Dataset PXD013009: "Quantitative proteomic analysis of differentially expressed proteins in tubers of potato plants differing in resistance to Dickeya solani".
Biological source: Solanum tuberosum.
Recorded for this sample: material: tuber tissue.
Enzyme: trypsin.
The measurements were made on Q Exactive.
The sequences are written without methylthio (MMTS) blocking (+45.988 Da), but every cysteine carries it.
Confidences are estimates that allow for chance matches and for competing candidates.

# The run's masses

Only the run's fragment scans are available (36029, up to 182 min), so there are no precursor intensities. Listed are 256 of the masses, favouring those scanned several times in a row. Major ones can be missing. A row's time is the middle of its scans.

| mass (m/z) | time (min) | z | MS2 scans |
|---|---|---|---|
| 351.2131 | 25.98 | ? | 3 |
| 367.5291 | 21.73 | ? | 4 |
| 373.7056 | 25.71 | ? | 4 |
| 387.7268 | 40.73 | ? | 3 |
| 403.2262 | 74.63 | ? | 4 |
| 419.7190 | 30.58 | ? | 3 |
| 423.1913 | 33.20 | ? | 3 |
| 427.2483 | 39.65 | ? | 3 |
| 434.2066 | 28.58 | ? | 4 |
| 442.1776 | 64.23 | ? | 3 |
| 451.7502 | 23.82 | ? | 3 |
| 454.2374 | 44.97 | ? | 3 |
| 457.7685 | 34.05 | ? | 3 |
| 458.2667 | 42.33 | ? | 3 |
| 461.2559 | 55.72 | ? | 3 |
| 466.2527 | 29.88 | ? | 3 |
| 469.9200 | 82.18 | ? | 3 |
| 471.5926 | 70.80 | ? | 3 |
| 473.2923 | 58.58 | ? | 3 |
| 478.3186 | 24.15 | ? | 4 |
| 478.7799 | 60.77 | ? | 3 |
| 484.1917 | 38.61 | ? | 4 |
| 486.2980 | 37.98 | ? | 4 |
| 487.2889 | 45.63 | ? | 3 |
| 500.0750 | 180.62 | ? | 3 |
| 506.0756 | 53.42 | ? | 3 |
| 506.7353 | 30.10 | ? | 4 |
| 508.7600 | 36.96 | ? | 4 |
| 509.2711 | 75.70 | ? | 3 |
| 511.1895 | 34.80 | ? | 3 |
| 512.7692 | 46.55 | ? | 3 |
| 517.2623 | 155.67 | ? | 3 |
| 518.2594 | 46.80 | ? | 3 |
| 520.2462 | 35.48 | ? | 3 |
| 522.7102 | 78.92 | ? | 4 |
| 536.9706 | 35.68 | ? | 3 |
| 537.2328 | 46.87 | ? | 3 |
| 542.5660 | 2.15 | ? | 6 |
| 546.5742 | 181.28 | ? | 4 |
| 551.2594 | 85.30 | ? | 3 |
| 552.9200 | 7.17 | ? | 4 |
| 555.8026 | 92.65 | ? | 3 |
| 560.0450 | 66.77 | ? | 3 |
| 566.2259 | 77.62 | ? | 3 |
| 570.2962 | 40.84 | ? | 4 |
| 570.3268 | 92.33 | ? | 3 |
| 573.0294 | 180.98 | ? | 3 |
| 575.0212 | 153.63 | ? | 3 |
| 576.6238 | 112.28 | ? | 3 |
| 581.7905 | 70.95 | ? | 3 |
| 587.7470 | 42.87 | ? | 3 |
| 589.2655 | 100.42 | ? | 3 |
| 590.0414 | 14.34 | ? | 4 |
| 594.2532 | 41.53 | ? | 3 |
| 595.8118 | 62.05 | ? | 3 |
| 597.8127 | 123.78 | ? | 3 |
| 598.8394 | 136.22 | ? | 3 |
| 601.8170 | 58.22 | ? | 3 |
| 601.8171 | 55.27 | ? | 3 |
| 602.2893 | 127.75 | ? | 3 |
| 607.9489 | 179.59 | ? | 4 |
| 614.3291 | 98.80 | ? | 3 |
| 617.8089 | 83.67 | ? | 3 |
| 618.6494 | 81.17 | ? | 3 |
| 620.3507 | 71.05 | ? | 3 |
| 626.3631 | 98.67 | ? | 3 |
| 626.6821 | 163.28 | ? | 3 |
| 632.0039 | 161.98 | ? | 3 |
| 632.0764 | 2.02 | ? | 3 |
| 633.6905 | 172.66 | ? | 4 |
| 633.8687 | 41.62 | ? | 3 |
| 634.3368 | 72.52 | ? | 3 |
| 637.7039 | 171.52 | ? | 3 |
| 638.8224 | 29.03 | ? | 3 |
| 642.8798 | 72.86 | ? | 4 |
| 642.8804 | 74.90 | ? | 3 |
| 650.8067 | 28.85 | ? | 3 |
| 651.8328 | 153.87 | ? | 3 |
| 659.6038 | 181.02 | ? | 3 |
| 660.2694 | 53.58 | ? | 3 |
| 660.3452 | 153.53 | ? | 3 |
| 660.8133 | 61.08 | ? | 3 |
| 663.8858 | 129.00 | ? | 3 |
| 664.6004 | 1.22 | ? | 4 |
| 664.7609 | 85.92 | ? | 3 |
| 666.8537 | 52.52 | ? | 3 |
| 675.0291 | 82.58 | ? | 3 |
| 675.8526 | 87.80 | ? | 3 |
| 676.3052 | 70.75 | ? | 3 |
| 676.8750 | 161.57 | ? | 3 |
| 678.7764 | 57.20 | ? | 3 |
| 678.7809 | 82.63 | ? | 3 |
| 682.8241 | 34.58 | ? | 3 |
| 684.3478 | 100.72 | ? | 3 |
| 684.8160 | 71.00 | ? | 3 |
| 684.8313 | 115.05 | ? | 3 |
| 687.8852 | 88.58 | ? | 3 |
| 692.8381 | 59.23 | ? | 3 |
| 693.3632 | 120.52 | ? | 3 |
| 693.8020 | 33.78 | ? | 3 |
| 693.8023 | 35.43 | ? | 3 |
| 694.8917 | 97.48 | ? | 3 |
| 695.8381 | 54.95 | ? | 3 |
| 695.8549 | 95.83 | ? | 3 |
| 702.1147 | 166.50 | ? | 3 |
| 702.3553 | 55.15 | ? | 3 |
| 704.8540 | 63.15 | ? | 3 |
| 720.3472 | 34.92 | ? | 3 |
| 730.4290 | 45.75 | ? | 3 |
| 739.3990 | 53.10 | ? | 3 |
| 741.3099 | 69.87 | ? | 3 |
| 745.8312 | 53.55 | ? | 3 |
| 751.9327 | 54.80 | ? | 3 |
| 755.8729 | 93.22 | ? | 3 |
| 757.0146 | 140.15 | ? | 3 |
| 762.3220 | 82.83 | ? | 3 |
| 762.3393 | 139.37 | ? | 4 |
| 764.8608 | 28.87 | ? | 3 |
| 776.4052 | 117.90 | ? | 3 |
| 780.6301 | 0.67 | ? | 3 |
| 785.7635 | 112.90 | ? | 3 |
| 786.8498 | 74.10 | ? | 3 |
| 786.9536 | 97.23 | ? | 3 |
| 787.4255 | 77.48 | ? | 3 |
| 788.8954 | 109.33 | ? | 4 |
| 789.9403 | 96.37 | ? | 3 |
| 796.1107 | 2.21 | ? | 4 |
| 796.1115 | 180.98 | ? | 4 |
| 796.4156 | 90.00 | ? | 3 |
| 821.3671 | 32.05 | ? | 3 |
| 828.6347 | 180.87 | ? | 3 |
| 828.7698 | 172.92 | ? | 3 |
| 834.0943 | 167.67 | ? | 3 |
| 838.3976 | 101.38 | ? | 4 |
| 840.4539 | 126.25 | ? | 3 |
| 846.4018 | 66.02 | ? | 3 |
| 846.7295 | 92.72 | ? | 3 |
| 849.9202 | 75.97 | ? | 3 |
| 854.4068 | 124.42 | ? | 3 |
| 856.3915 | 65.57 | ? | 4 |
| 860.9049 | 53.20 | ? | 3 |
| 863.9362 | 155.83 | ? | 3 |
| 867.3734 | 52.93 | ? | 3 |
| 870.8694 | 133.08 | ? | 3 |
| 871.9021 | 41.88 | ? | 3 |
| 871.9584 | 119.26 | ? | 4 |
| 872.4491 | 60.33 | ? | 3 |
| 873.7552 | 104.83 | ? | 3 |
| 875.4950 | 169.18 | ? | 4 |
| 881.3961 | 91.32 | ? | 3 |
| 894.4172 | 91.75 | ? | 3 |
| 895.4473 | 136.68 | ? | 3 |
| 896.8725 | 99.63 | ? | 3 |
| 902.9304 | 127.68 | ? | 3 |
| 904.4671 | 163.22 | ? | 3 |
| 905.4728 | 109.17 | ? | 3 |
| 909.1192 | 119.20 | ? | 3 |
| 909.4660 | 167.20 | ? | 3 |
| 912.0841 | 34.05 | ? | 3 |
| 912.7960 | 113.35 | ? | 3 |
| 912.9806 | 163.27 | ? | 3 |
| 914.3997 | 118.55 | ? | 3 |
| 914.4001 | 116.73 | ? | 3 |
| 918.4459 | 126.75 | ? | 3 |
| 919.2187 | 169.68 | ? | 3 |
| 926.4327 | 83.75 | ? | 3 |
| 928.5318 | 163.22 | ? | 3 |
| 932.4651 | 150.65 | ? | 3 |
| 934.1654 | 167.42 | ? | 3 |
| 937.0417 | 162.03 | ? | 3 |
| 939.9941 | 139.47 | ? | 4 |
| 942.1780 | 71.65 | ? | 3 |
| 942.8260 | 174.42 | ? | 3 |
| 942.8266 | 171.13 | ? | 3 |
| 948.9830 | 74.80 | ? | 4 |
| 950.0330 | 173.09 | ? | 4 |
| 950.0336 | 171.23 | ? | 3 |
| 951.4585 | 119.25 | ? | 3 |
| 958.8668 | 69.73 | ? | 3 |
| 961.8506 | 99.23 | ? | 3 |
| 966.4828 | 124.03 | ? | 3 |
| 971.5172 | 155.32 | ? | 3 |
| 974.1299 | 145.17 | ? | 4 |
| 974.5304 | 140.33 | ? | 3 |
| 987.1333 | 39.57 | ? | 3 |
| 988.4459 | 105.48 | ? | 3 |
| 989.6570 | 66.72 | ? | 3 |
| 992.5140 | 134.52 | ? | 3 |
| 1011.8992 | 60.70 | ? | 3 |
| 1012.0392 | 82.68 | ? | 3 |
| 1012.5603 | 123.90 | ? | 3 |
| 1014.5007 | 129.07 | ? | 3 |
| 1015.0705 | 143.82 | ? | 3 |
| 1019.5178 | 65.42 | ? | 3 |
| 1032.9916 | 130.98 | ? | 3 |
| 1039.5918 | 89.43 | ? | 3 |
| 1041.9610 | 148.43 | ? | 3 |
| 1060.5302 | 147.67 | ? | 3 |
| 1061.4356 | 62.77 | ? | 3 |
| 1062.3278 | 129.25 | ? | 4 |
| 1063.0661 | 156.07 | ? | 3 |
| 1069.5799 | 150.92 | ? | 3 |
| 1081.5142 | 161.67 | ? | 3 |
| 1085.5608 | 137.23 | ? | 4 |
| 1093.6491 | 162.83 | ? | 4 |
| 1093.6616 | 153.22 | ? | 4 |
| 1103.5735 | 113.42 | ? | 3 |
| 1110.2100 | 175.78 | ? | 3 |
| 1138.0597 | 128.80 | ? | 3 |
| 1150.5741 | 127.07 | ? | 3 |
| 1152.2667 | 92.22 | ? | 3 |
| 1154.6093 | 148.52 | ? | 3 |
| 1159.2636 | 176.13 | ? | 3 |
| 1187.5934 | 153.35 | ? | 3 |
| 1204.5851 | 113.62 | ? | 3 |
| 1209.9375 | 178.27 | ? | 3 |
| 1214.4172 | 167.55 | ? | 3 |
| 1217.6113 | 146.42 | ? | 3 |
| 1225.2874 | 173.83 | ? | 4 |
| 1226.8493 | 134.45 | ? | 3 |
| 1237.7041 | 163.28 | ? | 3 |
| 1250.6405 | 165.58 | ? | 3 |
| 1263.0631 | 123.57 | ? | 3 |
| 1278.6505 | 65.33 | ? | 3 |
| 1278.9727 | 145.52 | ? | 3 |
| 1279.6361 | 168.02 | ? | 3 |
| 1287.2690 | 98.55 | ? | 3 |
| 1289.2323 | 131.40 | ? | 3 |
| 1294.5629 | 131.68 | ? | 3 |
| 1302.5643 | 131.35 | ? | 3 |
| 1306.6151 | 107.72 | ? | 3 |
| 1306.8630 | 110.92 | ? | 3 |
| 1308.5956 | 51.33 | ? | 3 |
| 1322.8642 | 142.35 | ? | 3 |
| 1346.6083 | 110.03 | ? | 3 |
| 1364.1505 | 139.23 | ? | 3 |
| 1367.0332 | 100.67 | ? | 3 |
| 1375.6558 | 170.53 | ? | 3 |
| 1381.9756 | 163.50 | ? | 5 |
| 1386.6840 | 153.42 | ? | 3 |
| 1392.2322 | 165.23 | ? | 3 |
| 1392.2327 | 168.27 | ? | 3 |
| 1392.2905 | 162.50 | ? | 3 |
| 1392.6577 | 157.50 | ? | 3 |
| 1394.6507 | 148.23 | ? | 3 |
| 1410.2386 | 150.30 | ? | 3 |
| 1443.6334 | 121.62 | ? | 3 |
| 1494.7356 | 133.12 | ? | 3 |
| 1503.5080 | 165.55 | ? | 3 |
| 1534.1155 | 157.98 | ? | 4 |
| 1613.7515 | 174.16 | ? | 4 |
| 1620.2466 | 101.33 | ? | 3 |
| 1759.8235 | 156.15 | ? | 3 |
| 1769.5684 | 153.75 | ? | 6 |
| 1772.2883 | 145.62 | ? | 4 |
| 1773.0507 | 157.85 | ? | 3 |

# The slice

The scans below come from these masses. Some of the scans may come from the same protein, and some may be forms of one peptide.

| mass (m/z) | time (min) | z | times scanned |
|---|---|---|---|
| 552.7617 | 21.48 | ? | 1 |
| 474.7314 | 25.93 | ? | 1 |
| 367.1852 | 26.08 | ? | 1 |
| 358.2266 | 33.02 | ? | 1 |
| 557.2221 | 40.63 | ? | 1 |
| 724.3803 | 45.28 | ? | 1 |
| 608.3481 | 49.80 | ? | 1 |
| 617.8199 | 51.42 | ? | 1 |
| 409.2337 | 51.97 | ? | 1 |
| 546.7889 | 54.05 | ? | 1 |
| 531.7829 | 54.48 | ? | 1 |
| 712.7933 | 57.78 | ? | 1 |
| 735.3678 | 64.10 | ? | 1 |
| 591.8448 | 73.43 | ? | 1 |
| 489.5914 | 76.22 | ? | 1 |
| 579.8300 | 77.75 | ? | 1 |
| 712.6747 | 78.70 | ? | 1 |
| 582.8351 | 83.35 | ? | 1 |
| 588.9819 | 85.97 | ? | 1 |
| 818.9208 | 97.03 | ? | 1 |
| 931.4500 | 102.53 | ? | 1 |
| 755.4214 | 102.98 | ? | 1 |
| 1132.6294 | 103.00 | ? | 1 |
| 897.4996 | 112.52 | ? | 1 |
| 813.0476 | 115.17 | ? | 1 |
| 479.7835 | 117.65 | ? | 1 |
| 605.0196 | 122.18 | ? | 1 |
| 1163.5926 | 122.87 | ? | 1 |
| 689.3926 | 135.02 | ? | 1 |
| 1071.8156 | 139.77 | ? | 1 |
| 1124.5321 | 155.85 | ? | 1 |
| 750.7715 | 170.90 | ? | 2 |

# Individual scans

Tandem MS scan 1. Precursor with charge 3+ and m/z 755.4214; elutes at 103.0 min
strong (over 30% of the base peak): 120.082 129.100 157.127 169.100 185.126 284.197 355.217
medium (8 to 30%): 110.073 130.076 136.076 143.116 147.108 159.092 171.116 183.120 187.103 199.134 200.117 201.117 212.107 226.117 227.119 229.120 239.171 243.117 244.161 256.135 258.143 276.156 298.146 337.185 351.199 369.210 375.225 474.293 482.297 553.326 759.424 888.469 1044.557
Ranked matches:
1. ALVAPASLIAQNAGVEGEVVVEK: about even
2. AIVAPASLIAQNAGVEGEVVVEK: about even
Mass alone cannot separate the I and L versions.
Fragment matches (best match):
y2-H2O: 258.143
y2: 276.156
b3: 284.197
y3: 375.225
y4: 474.293
int. PASLI: 482.297
y7: 759.424
y8: 888.469
y10: 1044.557

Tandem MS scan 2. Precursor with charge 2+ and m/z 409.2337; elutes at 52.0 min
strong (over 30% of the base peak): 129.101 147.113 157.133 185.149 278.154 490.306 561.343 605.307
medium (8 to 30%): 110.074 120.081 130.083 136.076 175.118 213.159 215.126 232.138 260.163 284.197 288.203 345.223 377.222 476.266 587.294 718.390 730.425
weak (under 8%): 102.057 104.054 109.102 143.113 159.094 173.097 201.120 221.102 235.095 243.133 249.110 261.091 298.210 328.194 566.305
Ranked matches:
1. VLEMIGR: almost certain
Fragment matches:
imm. M: 104.054
y1: 175.118
b2: 213.159
y2: 232.138
y3-NH3: 328.194
y3: 345.223
y4: 476.266
y5-H2O: 587.294
y5: 605.307
y6: 718.390

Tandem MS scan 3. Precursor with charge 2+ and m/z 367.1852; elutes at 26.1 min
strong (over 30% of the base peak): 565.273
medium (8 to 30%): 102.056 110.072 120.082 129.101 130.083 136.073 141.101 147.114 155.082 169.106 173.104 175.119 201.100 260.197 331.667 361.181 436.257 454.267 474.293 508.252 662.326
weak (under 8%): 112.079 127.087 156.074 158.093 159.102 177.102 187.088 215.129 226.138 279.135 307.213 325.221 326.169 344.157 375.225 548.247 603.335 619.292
Ranked matches:
1. APGFGER: almost certain
Fragment matches:
imm. E: 102.056
imm. F: 120.082
int. PG-CO: 127.087
a2: 141.101
int. PG: 155.082
y1-NH3: 158.093
y1: 175.119
y6(2+): 331.667
y3-NH3: 344.157
y3: 361.181
y4: 508.252
y5-NH3: 548.247
y5: 565.273
y6: 662.326

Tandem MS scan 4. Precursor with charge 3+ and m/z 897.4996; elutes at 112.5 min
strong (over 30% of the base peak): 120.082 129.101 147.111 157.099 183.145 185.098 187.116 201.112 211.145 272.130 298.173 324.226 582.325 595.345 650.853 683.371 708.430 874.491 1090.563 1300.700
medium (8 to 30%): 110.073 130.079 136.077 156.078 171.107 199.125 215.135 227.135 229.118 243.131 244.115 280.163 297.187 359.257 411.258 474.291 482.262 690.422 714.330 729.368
Ranked matches:
1. SPSPLLLPAKDAVTPLSESEAIDLVK: highly likely
Fragment matches:
y1-H2O: 129.101
y1: 147.111
a2: 157.099
int. PLL: 324.226
int. SPLL: 411.258
y4: 474.291
b5: 482.262
int. PAKDAV: 582.325
b6: 595.345
y12(2+): 650.853
b7-H2O: 690.422
b7: 708.430
y8: 874.491
y10: 1090.563
y12: 1300.700

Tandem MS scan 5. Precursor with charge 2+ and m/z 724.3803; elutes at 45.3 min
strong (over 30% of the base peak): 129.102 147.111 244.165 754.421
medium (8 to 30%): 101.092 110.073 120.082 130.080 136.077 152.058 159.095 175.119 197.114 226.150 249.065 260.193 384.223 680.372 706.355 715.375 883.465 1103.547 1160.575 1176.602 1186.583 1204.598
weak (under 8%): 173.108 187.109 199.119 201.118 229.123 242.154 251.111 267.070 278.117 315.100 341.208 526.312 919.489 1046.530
Ranked matches:
1. GRNVVLDEYGTPK: almost certain
Fragment matches:
y1-H2O: 129.102
imm. Y: 136.077
y1: 147.111
y2: 244.165
y4-H2O: 384.223
b5: 526.312
precursor-H2O(2+): 715.375
b7: 754.421
b8: 883.465
b9: 1046.530
b10: 1103.547
a11: 1176.602
b11-H2O: 1186.583
b11: 1204.598

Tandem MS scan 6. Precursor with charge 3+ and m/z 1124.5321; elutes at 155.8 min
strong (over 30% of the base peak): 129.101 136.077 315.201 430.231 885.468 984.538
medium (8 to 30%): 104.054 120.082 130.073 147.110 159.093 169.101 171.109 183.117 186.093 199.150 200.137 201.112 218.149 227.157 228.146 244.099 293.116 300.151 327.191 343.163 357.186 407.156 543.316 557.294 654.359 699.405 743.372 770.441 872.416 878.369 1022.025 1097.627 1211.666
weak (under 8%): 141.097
Ranked matches:
1. VKEAEWEMGYNAMTDIYENLVDAGVIDPAK: almost certain
Fragment matches:
imm. M: 104.054
y1-H2O: 129.101
imm. Y: 136.077
y1: 147.110
imm. W: 159.093
y2: 218.149
int. YE: 293.116
y3: 315.201
int. VDAG: 343.163
int. YEN: 407.156
y4: 430.231
y5: 543.316
b5: 557.294
y7: 699.405
b6: 743.372
y8: 770.441
b7: 872.416
b15(2+): 878.369
y9: 885.468
y10: 984.538
y11: 1097.627
y12: 1211.666

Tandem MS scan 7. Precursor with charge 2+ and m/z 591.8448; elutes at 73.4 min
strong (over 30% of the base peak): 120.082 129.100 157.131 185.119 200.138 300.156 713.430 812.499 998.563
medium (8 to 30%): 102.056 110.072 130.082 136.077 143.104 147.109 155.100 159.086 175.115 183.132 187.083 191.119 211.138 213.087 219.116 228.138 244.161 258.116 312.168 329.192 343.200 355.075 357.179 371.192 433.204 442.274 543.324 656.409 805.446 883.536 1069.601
Ranked matches:
1. LADAVGLTLGPR: almost certain
Fragment matches:
a2: 157.131
b3: 300.156
y3-NH3: 312.168
y3: 329.192
a4: 343.200
int. ADAV: 357.179
b4: 371.192
y4: 442.274
y5: 543.324
y6: 656.409
y7: 713.430
y8: 812.499
y9: 883.536
y10: 998.563
y11: 1069.601

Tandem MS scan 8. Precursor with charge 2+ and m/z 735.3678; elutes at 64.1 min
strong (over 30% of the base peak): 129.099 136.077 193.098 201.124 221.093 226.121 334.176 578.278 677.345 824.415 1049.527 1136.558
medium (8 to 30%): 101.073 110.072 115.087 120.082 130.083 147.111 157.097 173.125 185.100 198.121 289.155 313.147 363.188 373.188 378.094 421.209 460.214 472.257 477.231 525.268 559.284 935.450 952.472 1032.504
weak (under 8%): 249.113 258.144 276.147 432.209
Ranked matches:
1. GYISPQFVTNSEK: almost certain
Fragment matches:
imm. F: 120.082
imm. Y: 136.077
y1: 147.111
a2: 193.098
int. IS: 201.124
b2: 221.093
int. PQ: 226.121
y2-H2O: 258.144
b3: 334.176
y3: 363.188
int. PQF: 373.188
b4: 421.209
int. PQFV: 472.257
y4: 477.231
y9(2+): 525.268
y5: 578.278
y6: 677.345
y7: 824.415
y8-NH3: 935.450
y8: 952.472
y9-NH3: 1032.504
y9: 1049.527
y10: 1136.558

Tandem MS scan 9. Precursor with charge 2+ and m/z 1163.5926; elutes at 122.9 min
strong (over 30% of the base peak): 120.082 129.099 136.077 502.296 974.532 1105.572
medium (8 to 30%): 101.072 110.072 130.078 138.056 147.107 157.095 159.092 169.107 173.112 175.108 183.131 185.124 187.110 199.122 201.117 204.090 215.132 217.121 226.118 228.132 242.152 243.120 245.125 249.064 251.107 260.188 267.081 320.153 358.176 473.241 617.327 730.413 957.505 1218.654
Ranked matches:
1. VGYSSQGSGATLIMPFLDNQLK: highly likely
Fragment matches:
imm. Q: 101.072
imm. F: 120.082
imm. Y: 136.077
b2: 157.095
int. QL: 242.152
int. PFLD: 473.241
y4: 502.296
y5: 617.327
y6: 730.413
y8-NH3: 957.505
y8: 974.532
y9: 1105.572
y10: 1218.654

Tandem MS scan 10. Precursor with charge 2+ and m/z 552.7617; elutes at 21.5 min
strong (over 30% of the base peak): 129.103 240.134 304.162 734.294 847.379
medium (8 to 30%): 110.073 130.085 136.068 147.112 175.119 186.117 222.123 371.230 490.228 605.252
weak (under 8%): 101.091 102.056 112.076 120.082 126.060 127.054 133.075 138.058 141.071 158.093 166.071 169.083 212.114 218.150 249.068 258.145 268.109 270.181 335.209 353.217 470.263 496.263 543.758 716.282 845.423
Ranked matches:
1. EKIEDADER: almost certain
Fragment matches:
a1: 102.056
y1-NH3: 158.093
y1: 175.119
b2-H2O: 240.134
b2: 258.145
y2: 304.162
b3-H2O: 353.217
b3: 371.230
y4: 490.228
precursor-H2O(2+): 543.758
y5: 605.252
y6-H2O: 716.282
y6: 734.294
y7: 847.379

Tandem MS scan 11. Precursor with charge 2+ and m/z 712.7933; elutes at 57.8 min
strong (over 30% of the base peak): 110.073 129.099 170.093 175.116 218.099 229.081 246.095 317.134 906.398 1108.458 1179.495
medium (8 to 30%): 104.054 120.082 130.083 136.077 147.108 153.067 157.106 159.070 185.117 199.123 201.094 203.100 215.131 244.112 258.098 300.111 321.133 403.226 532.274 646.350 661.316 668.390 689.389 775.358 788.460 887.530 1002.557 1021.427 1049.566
Ranked matches:
1. NMASDMNEELDR: almost certain
Fragment matches:
imm. M: 104.054
a2: 218.099
y3: 403.226
y4: 532.274
y5: 661.316
y6: 775.358
y7: 906.398
y8: 1021.427
y9: 1108.458
y10: 1179.495

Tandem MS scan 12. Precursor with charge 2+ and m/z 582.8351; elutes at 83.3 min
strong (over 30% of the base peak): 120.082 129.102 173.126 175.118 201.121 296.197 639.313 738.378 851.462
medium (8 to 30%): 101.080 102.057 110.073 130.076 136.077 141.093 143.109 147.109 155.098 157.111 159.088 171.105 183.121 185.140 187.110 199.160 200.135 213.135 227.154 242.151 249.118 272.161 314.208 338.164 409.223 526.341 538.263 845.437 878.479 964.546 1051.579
Ranked matches:
1. LSLLVTEAYR: almost certain
Fragment matches:
imm. Y: 136.077
a2: 173.126
y1: 175.118
b2: 201.121
b3-H2O: 296.197
b3: 314.208
y3: 409.223
y4: 538.263
y5: 639.313
y6: 738.378
y7: 851.462
y8: 964.546
y9: 1051.579

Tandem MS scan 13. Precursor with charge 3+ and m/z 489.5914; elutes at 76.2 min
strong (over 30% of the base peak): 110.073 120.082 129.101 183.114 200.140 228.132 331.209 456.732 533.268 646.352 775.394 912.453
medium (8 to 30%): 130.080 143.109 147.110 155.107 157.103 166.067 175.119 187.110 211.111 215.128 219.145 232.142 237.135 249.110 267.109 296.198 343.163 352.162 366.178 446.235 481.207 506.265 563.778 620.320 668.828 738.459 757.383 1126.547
Ranked matches:
1. LNIDVHELSDVGR: almost certain
Fragment matches:
imm. H: 110.073
y1: 175.119
a2: 200.140
b2-NH3: 211.111
b2: 228.132
y2: 232.142
int. VH: 237.135
int. HE: 267.109
y3: 331.209
int. NID: 343.163
int. DVH: 352.162
int. VHE: 366.178
y4: 446.235
y8(2+): 456.732
int. DVHE: 481.207
y9(2+): 506.265
y5: 533.268
y10(2+): 563.778
y11(2+): 620.320
y6: 646.352
y12-NH3(2+): 668.828
y7-H2O: 757.383
y7: 775.394
y8: 912.453
y10: 1126.547

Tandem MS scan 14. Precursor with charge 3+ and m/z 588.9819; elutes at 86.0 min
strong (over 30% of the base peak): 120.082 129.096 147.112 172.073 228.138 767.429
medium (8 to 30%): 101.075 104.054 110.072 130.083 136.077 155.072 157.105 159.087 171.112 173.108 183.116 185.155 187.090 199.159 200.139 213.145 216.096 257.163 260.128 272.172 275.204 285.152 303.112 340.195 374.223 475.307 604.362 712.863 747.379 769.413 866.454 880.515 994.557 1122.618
Ranked matches:
1. AGVLGNMQNLYETVKK: almost certain
Fragment matches:
imm. M: 104.054
imm. Y: 136.077
y1: 147.112
a3: 200.139
b3: 228.138
y2: 275.204
int. GNM: 303.112
y5: 604.362
y12(2+): 712.863
y6: 767.429
y13(2+): 769.413
y7: 880.515
y8: 994.557
y9: 1122.618

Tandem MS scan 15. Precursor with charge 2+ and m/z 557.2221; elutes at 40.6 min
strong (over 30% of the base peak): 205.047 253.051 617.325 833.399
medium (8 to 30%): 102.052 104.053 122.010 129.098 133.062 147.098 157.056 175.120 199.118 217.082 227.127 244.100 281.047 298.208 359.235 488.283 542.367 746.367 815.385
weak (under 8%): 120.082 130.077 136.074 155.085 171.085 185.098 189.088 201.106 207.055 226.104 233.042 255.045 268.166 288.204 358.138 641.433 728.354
Ranked matches:
1. CMSEEEAIR: almost certain
Fragment matches:
imm. M: 104.053
a1: 122.010
y1: 175.120
int. SE-CO: 189.088
int. SE: 217.082
a2: 253.051
b2: 281.047
y2: 288.204
y4: 488.283
y5: 617.325
y6-H2O: 728.354
y6: 746.367
y7-H2O: 815.385
y7: 833.399

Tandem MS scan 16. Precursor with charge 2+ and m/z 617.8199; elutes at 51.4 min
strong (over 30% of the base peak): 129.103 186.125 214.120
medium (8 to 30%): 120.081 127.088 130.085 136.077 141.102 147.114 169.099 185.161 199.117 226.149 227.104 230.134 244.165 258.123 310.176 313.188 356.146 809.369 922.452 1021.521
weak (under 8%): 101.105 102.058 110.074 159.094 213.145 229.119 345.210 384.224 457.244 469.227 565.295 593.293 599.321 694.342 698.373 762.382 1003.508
Compared with scan 5, the neutral mass is about 213.12 Da lighter. Recurring here: scan 5's y1 and y2. Moved by the same mass: scan 5's b5 to 313.188 (b3 here).
Ranked matches:
1. NVVLDEYGTPK: almost certain
Fragment matches:
y1-H2O: 129.103
y1-NH3: 130.085
imm. Y: 136.077
y1: 147.114
a2: 186.125
b2: 214.120
int. LD: 229.119
y2: 244.165
b3: 313.188
y3: 345.210
y4-H2O: 384.224
y5: 565.295
y6: 694.342
y7: 809.369
y8: 922.452
y9-H2O: 1003.508
y9: 1021.521

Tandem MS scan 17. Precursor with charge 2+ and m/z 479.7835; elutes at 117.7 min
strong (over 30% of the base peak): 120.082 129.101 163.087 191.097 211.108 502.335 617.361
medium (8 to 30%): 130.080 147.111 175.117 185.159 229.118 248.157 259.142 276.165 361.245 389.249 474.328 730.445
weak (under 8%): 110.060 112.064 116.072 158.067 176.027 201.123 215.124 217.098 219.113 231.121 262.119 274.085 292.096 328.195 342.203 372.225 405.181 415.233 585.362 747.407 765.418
Ranked matches:
1. [+42.0106]-SVIDILTR: highly likely
Fragment matches:
y1: 175.117
a2: 201.123
b2-H2O: 211.108
b2: 229.118
y2-NH3: 259.142
y2: 276.165
b3: 342.203
y3-NH3: 372.225
y3: 389.249
y4: 502.335
y5: 617.361
y6: 730.445

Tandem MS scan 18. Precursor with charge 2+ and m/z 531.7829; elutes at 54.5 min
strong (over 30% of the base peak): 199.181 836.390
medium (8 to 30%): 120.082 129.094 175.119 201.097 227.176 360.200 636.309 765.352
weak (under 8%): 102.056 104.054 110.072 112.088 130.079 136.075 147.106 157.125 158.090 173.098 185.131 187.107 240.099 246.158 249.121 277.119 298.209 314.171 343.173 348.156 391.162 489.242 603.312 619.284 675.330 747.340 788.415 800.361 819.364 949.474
Ranked matches:
1. LIAEFENAR: almost certain
Fragment matches:
imm. E: 102.056
imm. R-NH3: 112.088
imm. F: 120.082
y1-NH3: 158.090
y1: 175.119
a2: 199.181
b2: 227.176
y2: 246.158
int. EF: 277.119
b3: 298.209
int. IAE: 314.171
y3-NH3: 343.173
int. AEF: 348.156
y3: 360.200
int. FEN: 391.162
y4: 489.242
y5-NH3: 619.284
y5: 636.309
y6-H2O: 747.340
y6: 765.352
y7-NH3: 819.364
y7: 836.390
y8: 949.474

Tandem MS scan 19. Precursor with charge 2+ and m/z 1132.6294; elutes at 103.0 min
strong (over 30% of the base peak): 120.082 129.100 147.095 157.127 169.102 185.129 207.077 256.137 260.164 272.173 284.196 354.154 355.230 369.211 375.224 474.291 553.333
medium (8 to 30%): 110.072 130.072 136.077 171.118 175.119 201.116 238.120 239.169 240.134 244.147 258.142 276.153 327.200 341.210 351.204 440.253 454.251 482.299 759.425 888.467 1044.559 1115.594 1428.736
Ranked matches:
1. ALVAPASLIAQNAGVEGEVVVEK: about even
2. AIVAPASLIAQNAGVEGEVVVEK: about even
Mass alone cannot separate the I and L versions.
Fragment matches (best match):
b2: 185.129
int. APA: 240.134
y2-H2O: 258.142
y2: 276.153
b3: 284.196
b4: 355.230
int. PASL: 369.211
y3: 375.224
y4: 474.291
int. PASLI: 482.299
int. PASLIA: 553.333
y7: 759.425
y8: 888.467
y10: 1044.559
y11: 1115.594
y14: 1428.736

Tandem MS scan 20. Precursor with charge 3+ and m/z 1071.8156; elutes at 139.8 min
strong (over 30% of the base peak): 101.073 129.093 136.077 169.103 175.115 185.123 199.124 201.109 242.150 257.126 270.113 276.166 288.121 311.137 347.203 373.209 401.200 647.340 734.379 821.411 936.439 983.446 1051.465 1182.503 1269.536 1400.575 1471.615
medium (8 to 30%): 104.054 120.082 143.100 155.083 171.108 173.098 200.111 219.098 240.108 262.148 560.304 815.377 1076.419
Ranked matches:
1. ATDLMDDENALLQQALAMSMDDSSSNVATR: highly likely
Fragment matches:
imm. M: 104.054
b2-H2O: 155.083
int. LQ: 242.150
int. QQ: 257.126
y2: 276.166
b3: 288.121
y3: 347.203
a4: 373.209
b4: 401.200
y7: 734.379
y8: 821.411
y9: 936.439
y10: 1051.465
b10: 1076.419
y11: 1182.503
y12: 1269.536
y13: 1400.575
y14: 1471.615

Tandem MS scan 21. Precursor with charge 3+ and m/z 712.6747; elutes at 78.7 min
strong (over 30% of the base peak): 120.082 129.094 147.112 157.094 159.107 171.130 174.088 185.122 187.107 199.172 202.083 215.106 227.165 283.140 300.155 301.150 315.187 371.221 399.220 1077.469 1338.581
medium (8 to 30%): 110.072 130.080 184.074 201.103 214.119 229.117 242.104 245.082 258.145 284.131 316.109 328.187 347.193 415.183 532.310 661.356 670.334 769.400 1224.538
Ranked matches:
1. NSVALDVVNFGEDDEGKAEK: highly likely
Fragment matches:
imm. F: 120.082
y1: 147.112
a2: 174.088
b2-H2O: 184.074
b2: 202.083
y2-H2O: 258.145
b3-H2O: 283.140
int. ALD: 300.155
b3: 301.150
int. LDV: 328.187
y3: 347.193
int. VALD: 399.220
y5: 532.310
y6: 661.356
y10: 1077.469
y11: 1224.538
y12: 1338.581

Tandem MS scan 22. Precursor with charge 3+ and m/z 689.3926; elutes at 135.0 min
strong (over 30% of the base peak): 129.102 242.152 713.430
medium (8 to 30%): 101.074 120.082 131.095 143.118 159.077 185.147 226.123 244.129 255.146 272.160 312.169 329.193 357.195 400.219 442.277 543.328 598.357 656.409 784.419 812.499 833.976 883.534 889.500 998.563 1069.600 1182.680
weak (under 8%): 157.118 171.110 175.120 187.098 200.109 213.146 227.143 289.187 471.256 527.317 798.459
Compared with scan 7, the neutral mass is about 883.48 Da heavier. Recurring here: scan 7's y4, y5, y6, y7, y8, y9, y10 and y11.
Ranked matches:
1. SALQAGIDKLADAVGLTLGPR: almost certain
Fragment matches:
b2: 159.077
y1: 175.120
int. LQ: 242.152
int. DK: 244.129
y2-NH3: 255.146
b3: 272.160
y3-NH3: 312.169
y3: 329.193
b4: 400.219
y4: 442.277
b5: 471.256
y5: 543.328
y6: 656.409
y7: 713.430
y16(2+): 798.459
y8: 812.499
y17(2+): 833.976
y9: 883.534
y10: 998.563
y11: 1069.600
y12: 1182.680

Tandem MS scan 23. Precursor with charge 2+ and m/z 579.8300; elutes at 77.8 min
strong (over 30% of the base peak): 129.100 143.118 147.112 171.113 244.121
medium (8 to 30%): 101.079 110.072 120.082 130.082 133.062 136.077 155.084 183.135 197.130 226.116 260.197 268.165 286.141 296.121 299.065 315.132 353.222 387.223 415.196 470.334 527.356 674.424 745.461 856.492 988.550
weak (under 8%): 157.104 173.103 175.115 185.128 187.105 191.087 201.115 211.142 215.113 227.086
Ranked matches:
1. AVDQAFGPLIK: almost certain
Fragment matches:
imm. F: 120.082
a2: 143.118
y1: 147.112
b2: 171.113
int. PL: 211.142
y2: 260.197
int. GPL: 268.165
b3: 286.141
int. DQA: 315.132
y4: 470.334
y5: 527.356
y6: 674.424
y7: 745.461
y8-NH3: 856.492
y9: 988.550

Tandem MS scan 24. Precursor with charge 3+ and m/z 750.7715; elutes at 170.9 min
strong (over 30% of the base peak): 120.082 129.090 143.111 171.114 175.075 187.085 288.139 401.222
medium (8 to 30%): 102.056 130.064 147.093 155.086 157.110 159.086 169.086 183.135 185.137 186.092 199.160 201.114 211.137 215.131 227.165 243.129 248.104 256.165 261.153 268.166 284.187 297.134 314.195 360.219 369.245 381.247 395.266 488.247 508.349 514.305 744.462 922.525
Ranked matches:
1. APLLIVAEDITGEALATLVVNK: highly likely
Fragment matches:
imm. E: 102.056
y2: 261.153
b4: 395.266
b5: 508.349
y7: 744.462
b9: 922.525

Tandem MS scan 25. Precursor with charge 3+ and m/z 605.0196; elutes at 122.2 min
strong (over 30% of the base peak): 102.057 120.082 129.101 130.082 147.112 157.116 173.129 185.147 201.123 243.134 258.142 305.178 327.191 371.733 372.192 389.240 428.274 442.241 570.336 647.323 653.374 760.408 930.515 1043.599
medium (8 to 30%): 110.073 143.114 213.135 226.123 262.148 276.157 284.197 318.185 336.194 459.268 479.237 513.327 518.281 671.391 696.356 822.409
Ranked matches:
1. RGIDKTVLGLIEELEK: almost certain
Fragment matches:
imm. E: 102.057
y1-H2O: 129.101
y1: 147.112
int. TV-CO: 173.129
int. TV: 201.123
int. IE: 243.134
y2-H2O: 258.142
y2: 276.157
int. LGL: 284.197
b6-H2O(2+): 327.191
b6(2+): 336.194
y6-NH3(2+): 372.192
y3: 389.240
b4: 442.241
y4: 518.281
b5: 570.336
y5: 647.323
b6-H2O: 653.374
b6: 671.391
y6: 760.408
y8: 930.515
y9: 1043.599

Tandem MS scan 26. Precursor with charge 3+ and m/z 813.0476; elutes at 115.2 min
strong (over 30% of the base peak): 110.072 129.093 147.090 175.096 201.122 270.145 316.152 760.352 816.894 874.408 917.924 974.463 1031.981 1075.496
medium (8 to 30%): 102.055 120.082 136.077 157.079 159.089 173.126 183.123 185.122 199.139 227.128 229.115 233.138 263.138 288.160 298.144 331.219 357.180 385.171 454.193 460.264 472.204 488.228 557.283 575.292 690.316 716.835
Ranked matches:
1. SSLSDLSDISAAVTDAVDDDERR: almost certain
Fragment matches:
imm. E: 102.055
int. SL: 201.122
b3-H2O: 270.145
int. LSD: 316.152
y2: 331.219
b4-H2O: 357.180
y3: 460.264
b5-H2O: 472.204
y8(2+): 488.228
y4-H2O: 557.283
y4: 575.292
y5: 690.316
y13(2+): 716.835
y14(2+): 760.352
y15(2+): 816.894
y16(2+): 874.408
y17(2+): 917.924
y18(2+): 974.463
y19(2+): 1031.981
y20(2+): 1075.496

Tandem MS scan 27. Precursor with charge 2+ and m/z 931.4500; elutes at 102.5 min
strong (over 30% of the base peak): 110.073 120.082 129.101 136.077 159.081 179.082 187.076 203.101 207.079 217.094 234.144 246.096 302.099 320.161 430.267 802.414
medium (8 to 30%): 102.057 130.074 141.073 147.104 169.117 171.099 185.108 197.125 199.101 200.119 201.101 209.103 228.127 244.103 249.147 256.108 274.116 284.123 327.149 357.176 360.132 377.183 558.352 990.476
Ranked matches:
1. MNNLAQSLGMPAGLEGMK: about even
Fragment matches:
y1-H2O: 129.101
b3: 360.132
y8: 802.414
y10: 990.476

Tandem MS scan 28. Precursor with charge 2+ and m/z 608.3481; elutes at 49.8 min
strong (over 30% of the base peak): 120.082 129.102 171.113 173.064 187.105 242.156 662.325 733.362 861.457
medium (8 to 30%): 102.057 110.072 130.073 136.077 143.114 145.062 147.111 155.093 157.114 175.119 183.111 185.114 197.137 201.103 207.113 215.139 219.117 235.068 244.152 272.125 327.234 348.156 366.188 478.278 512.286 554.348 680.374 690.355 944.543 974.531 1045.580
Ranked matches:
1. VAALKAPGFGER: about even
2. VAAIKAPGFGER: about even
Mass alone cannot separate the I and L versions.
Fragment matches (best match):
imm. E: 102.057
imm. F: 120.082
b2: 171.113
y1: 175.119
b11-H2O(2+): 512.286
y6: 662.325
y7: 733.362
y8: 861.457
y10: 1045.580

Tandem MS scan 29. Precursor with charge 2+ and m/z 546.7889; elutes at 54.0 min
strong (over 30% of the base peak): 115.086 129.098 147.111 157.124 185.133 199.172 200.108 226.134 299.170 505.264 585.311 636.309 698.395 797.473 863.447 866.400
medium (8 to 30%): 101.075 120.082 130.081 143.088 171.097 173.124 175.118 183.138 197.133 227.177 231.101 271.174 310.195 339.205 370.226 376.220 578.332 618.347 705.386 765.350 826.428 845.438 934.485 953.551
Ranked matches:
1. LITEFENAR: highly likely
Fragment matches:
imm. F: 120.082
y1: 175.118
b2: 227.177
y5: 636.309
y6: 765.350
y7: 866.400

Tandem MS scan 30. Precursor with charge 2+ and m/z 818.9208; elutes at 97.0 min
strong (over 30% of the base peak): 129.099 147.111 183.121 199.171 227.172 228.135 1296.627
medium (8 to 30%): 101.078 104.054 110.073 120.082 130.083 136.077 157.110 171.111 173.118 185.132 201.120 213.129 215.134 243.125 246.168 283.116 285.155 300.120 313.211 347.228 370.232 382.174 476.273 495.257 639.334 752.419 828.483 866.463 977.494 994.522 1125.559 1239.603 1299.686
Compared with scan 14, this peptide measures about 128.10 Da lighter. Recurring here: that scan's b3 and y1. Moved by the same mass: that scan's y5 to 476.273 (y4 here), y6 to 639.334 (y5 here), y7 to 752.419 (y6 here), y8 to 866.463 (y7 here), y9 to 994.522 (y8 here).
Ranked matches:
1. AGVLGNMQNLYETVK: almost certain
Fragment matches:
imm. M: 104.054
imm. Y: 136.077
y1: 147.111
int. LG: 171.111
b3: 228.135
int. LGN: 285.155
y3: 347.228
y4: 476.273
b6-NH3: 495.257
y5: 639.334
y6: 752.419
y7: 866.463
y8-NH3: 977.494
y8: 994.522
y9: 1125.559
y10: 1239.603
y11: 1296.627

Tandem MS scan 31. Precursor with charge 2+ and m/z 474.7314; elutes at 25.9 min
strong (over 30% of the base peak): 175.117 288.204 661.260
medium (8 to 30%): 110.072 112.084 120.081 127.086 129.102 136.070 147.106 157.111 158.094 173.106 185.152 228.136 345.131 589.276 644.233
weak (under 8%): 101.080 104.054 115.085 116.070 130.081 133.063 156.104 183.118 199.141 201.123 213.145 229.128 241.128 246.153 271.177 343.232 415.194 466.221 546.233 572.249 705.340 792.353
Ranked matches:
1. REEMDLR: almost certain
Fragment matches:
imm. M: 104.054
y1-NH3: 158.094
y1: 175.117
y2-NH3: 271.177
y2: 288.204
b3: 415.194
precursor-NH3(2+): 466.221
b4: 546.233
b5-NH3: 644.233
b5: 661.260
y6: 792.353

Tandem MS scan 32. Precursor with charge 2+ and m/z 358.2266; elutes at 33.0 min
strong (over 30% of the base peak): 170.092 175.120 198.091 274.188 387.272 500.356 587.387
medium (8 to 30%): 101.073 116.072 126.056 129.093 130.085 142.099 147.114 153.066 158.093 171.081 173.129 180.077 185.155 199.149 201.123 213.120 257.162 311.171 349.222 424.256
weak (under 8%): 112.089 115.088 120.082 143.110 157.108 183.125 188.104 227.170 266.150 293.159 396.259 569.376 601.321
Ranked matches: unknown

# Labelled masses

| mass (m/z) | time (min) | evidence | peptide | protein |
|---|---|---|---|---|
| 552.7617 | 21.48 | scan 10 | EKIEDADER | RuBisCO large subunit-binding protein subunit alpha, chloroplastic (A0ABQ7WAV8) |
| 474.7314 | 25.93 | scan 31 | REEMDLR | Proteasome subunit beta (A0ABQ7V922) |
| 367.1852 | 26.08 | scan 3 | APGFGER | RuBisCO large subunit-binding protein subunit alpha, chloroplastic (A0ABQ7WAV8) |
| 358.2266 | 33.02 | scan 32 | unknown | - |
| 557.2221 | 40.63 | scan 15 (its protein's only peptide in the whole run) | CMSEEEAIR | CAT1 (rests on one peptide) |
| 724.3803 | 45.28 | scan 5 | GRNVVLDEYGTPK | RuBisCO large subunit-binding protein subunit alpha, chloroplastic (A0ABQ7WAV8) |
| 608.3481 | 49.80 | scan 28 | VAALKAPGFGER (I or L uncertain) | RuBisCO large subunit-binding protein subunit alpha, chloroplastic (A0ABQ7WAV8) |
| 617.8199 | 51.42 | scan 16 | NVVLDEYGTPK | RuBisCO large subunit-binding protein subunit alpha, chloroplastic (A0ABQ7WAV8) |
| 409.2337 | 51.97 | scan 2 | VLEMIGR | 26S proteasome regulatory subunit RPN10 (A0ABQ7VR78) |
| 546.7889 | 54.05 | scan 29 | LITEFENAR | RuBisCO large subunit-binding protein subunit alpha, chloroplastic (A0ABQ7WAV8) |
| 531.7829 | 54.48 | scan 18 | LIAEFENAR | a variant or close relative of RuBisCO large subunit-binding protein subunit alpha, chloroplastic (A0ABQ7WAV8) |
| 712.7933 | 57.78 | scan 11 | NMASDMNEELDR | peroxidase (A0ABQ7WI58) |
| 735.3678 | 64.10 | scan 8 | GYISPQFVTNSEK | RuBisCO large subunit-binding protein subunit alpha, chloroplastic (A0ABQ7WAV8) |
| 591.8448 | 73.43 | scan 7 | LADAVGLTLGPR | RuBisCO large subunit-binding protein subunit alpha, chloroplastic (A0ABQ7WAV8) |
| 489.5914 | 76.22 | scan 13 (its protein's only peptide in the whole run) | LNIDVHELSDVGR | inh1 (rests on one peptide) |
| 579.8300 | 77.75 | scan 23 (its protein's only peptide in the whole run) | AVDQAFGPLIK | Uncharacterized protein (M1AE35) (rests on one peptide) |
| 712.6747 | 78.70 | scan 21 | NSVALDVVNFGEDDEGKAEK | 26S proteasome regulatory subunit RPN10 (A0ABQ7VR78) |
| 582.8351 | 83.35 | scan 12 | LSLLVTEAYR | Nucleoid-associated protein (A0ABQ7U5J6) |
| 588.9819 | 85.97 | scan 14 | AGVLGNMQNLYETVKK | Nucleoid-associated protein (A0ABQ7U5J6) |
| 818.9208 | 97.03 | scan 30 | AGVLGNMQNLYETVK | Nucleoid-associated protein (A0ABQ7U5J6) |
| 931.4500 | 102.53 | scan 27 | MNNLAQSLGMPAGLEGMK (uncertain) | Nucleoid-associated protein (A0ABQ7U5J6), if the peptide is right |
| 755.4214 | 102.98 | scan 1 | ALVAPASLIAQNAGVEGEVVVEK (I or L uncertain) | RuBisCO large subunit-binding protein subunit alpha, chloroplastic (A0ABQ7WAV8) |
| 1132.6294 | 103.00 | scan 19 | ALVAPASLIAQNAGVEGEVVVEK (I or L uncertain) | RuBisCO large subunit-binding protein subunit alpha, chloroplastic (A0ABQ7WAV8) |
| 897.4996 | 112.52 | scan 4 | SPSPLLLPAKDAVTPLSESEAIDLVK | Proteasome subunit beta (A0ABQ7V922) |
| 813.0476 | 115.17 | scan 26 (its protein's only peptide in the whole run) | SSLSDLSDISAAVTDAVDDDERR | WD-repeat protein (M1CAS2) (rests on one peptide) |
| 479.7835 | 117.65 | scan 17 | [+42.0106]-SVIDILTR | peroxidase (A0ABQ7WI58) |
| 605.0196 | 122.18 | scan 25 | RGIDKTVLGLIEELEK | RuBisCO large subunit-binding protein subunit alpha, chloroplastic (A0ABQ7WAV8) |
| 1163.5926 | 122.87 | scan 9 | VGYSSQGSGATLIMPFLDNQLK | Proteasome subunit beta (A0ABQ7V922) |
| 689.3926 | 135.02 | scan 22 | SALQAGIDKLADAVGLTLGPR | RuBisCO large subunit-binding protein subunit alpha, chloroplastic (A0ABQ7WAV8) |
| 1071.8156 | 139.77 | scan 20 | ATDLMDDENALLQQALAMSMDDSSSNVATR | 26S proteasome regulatory subunit RPN10 (A0ABQ7VR78) |
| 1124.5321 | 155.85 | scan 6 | VKEAEWEMGYNAMTDIYENLVDAGVIDPAK | RuBisCO large subunit-binding protein subunit alpha, chloroplastic (A0ABQ7WAV8) |
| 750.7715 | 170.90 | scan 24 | APLLIVAEDITGEALATLVVNK | RuBisCO large subunit-binding protein subunit alpha, chloroplastic (A0ABQ7WAV8) |

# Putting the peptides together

- Scans 1, 3, 5, 6, 7, 8, 10, 16, 18, 19, 22, 24, 25, 28 and 29: 14 peptides of RuBisCO large subunit-binding protein subunit alpha, chloroplastic (KY290_008546, A0ABQ7WAV8) or of its close relatives.
- Scans 2, 20 and 21: 3 peptides of 26S proteasome regulatory subunit RPN10 (KY290_014960, A0ABQ7VR78). These scans cover residues 124-130, 135-154 and 285-314 of its 403 residues.
- Scans 4, 9 and 31: 3 peptides of Proteasome subunit beta (KY290_016651, A0ABQ7V922). These scans cover residues 139-186 and 215-221 of its 223 residues.
- Scans 11 and 17: 2 peptides of peroxidase (KY290_006687, A0ABQ7WI58). These scans cover residues 2-9 and 192-203 of its 880 residues.
- Scans 12, 14 and 30: 3 peptides of Nucleoid-associated protein (KY290_035114, A0ABQ7U5J6). These scans cover residues 80-95 and 152-161 of its 192 residues. Scan 27 may belong here too.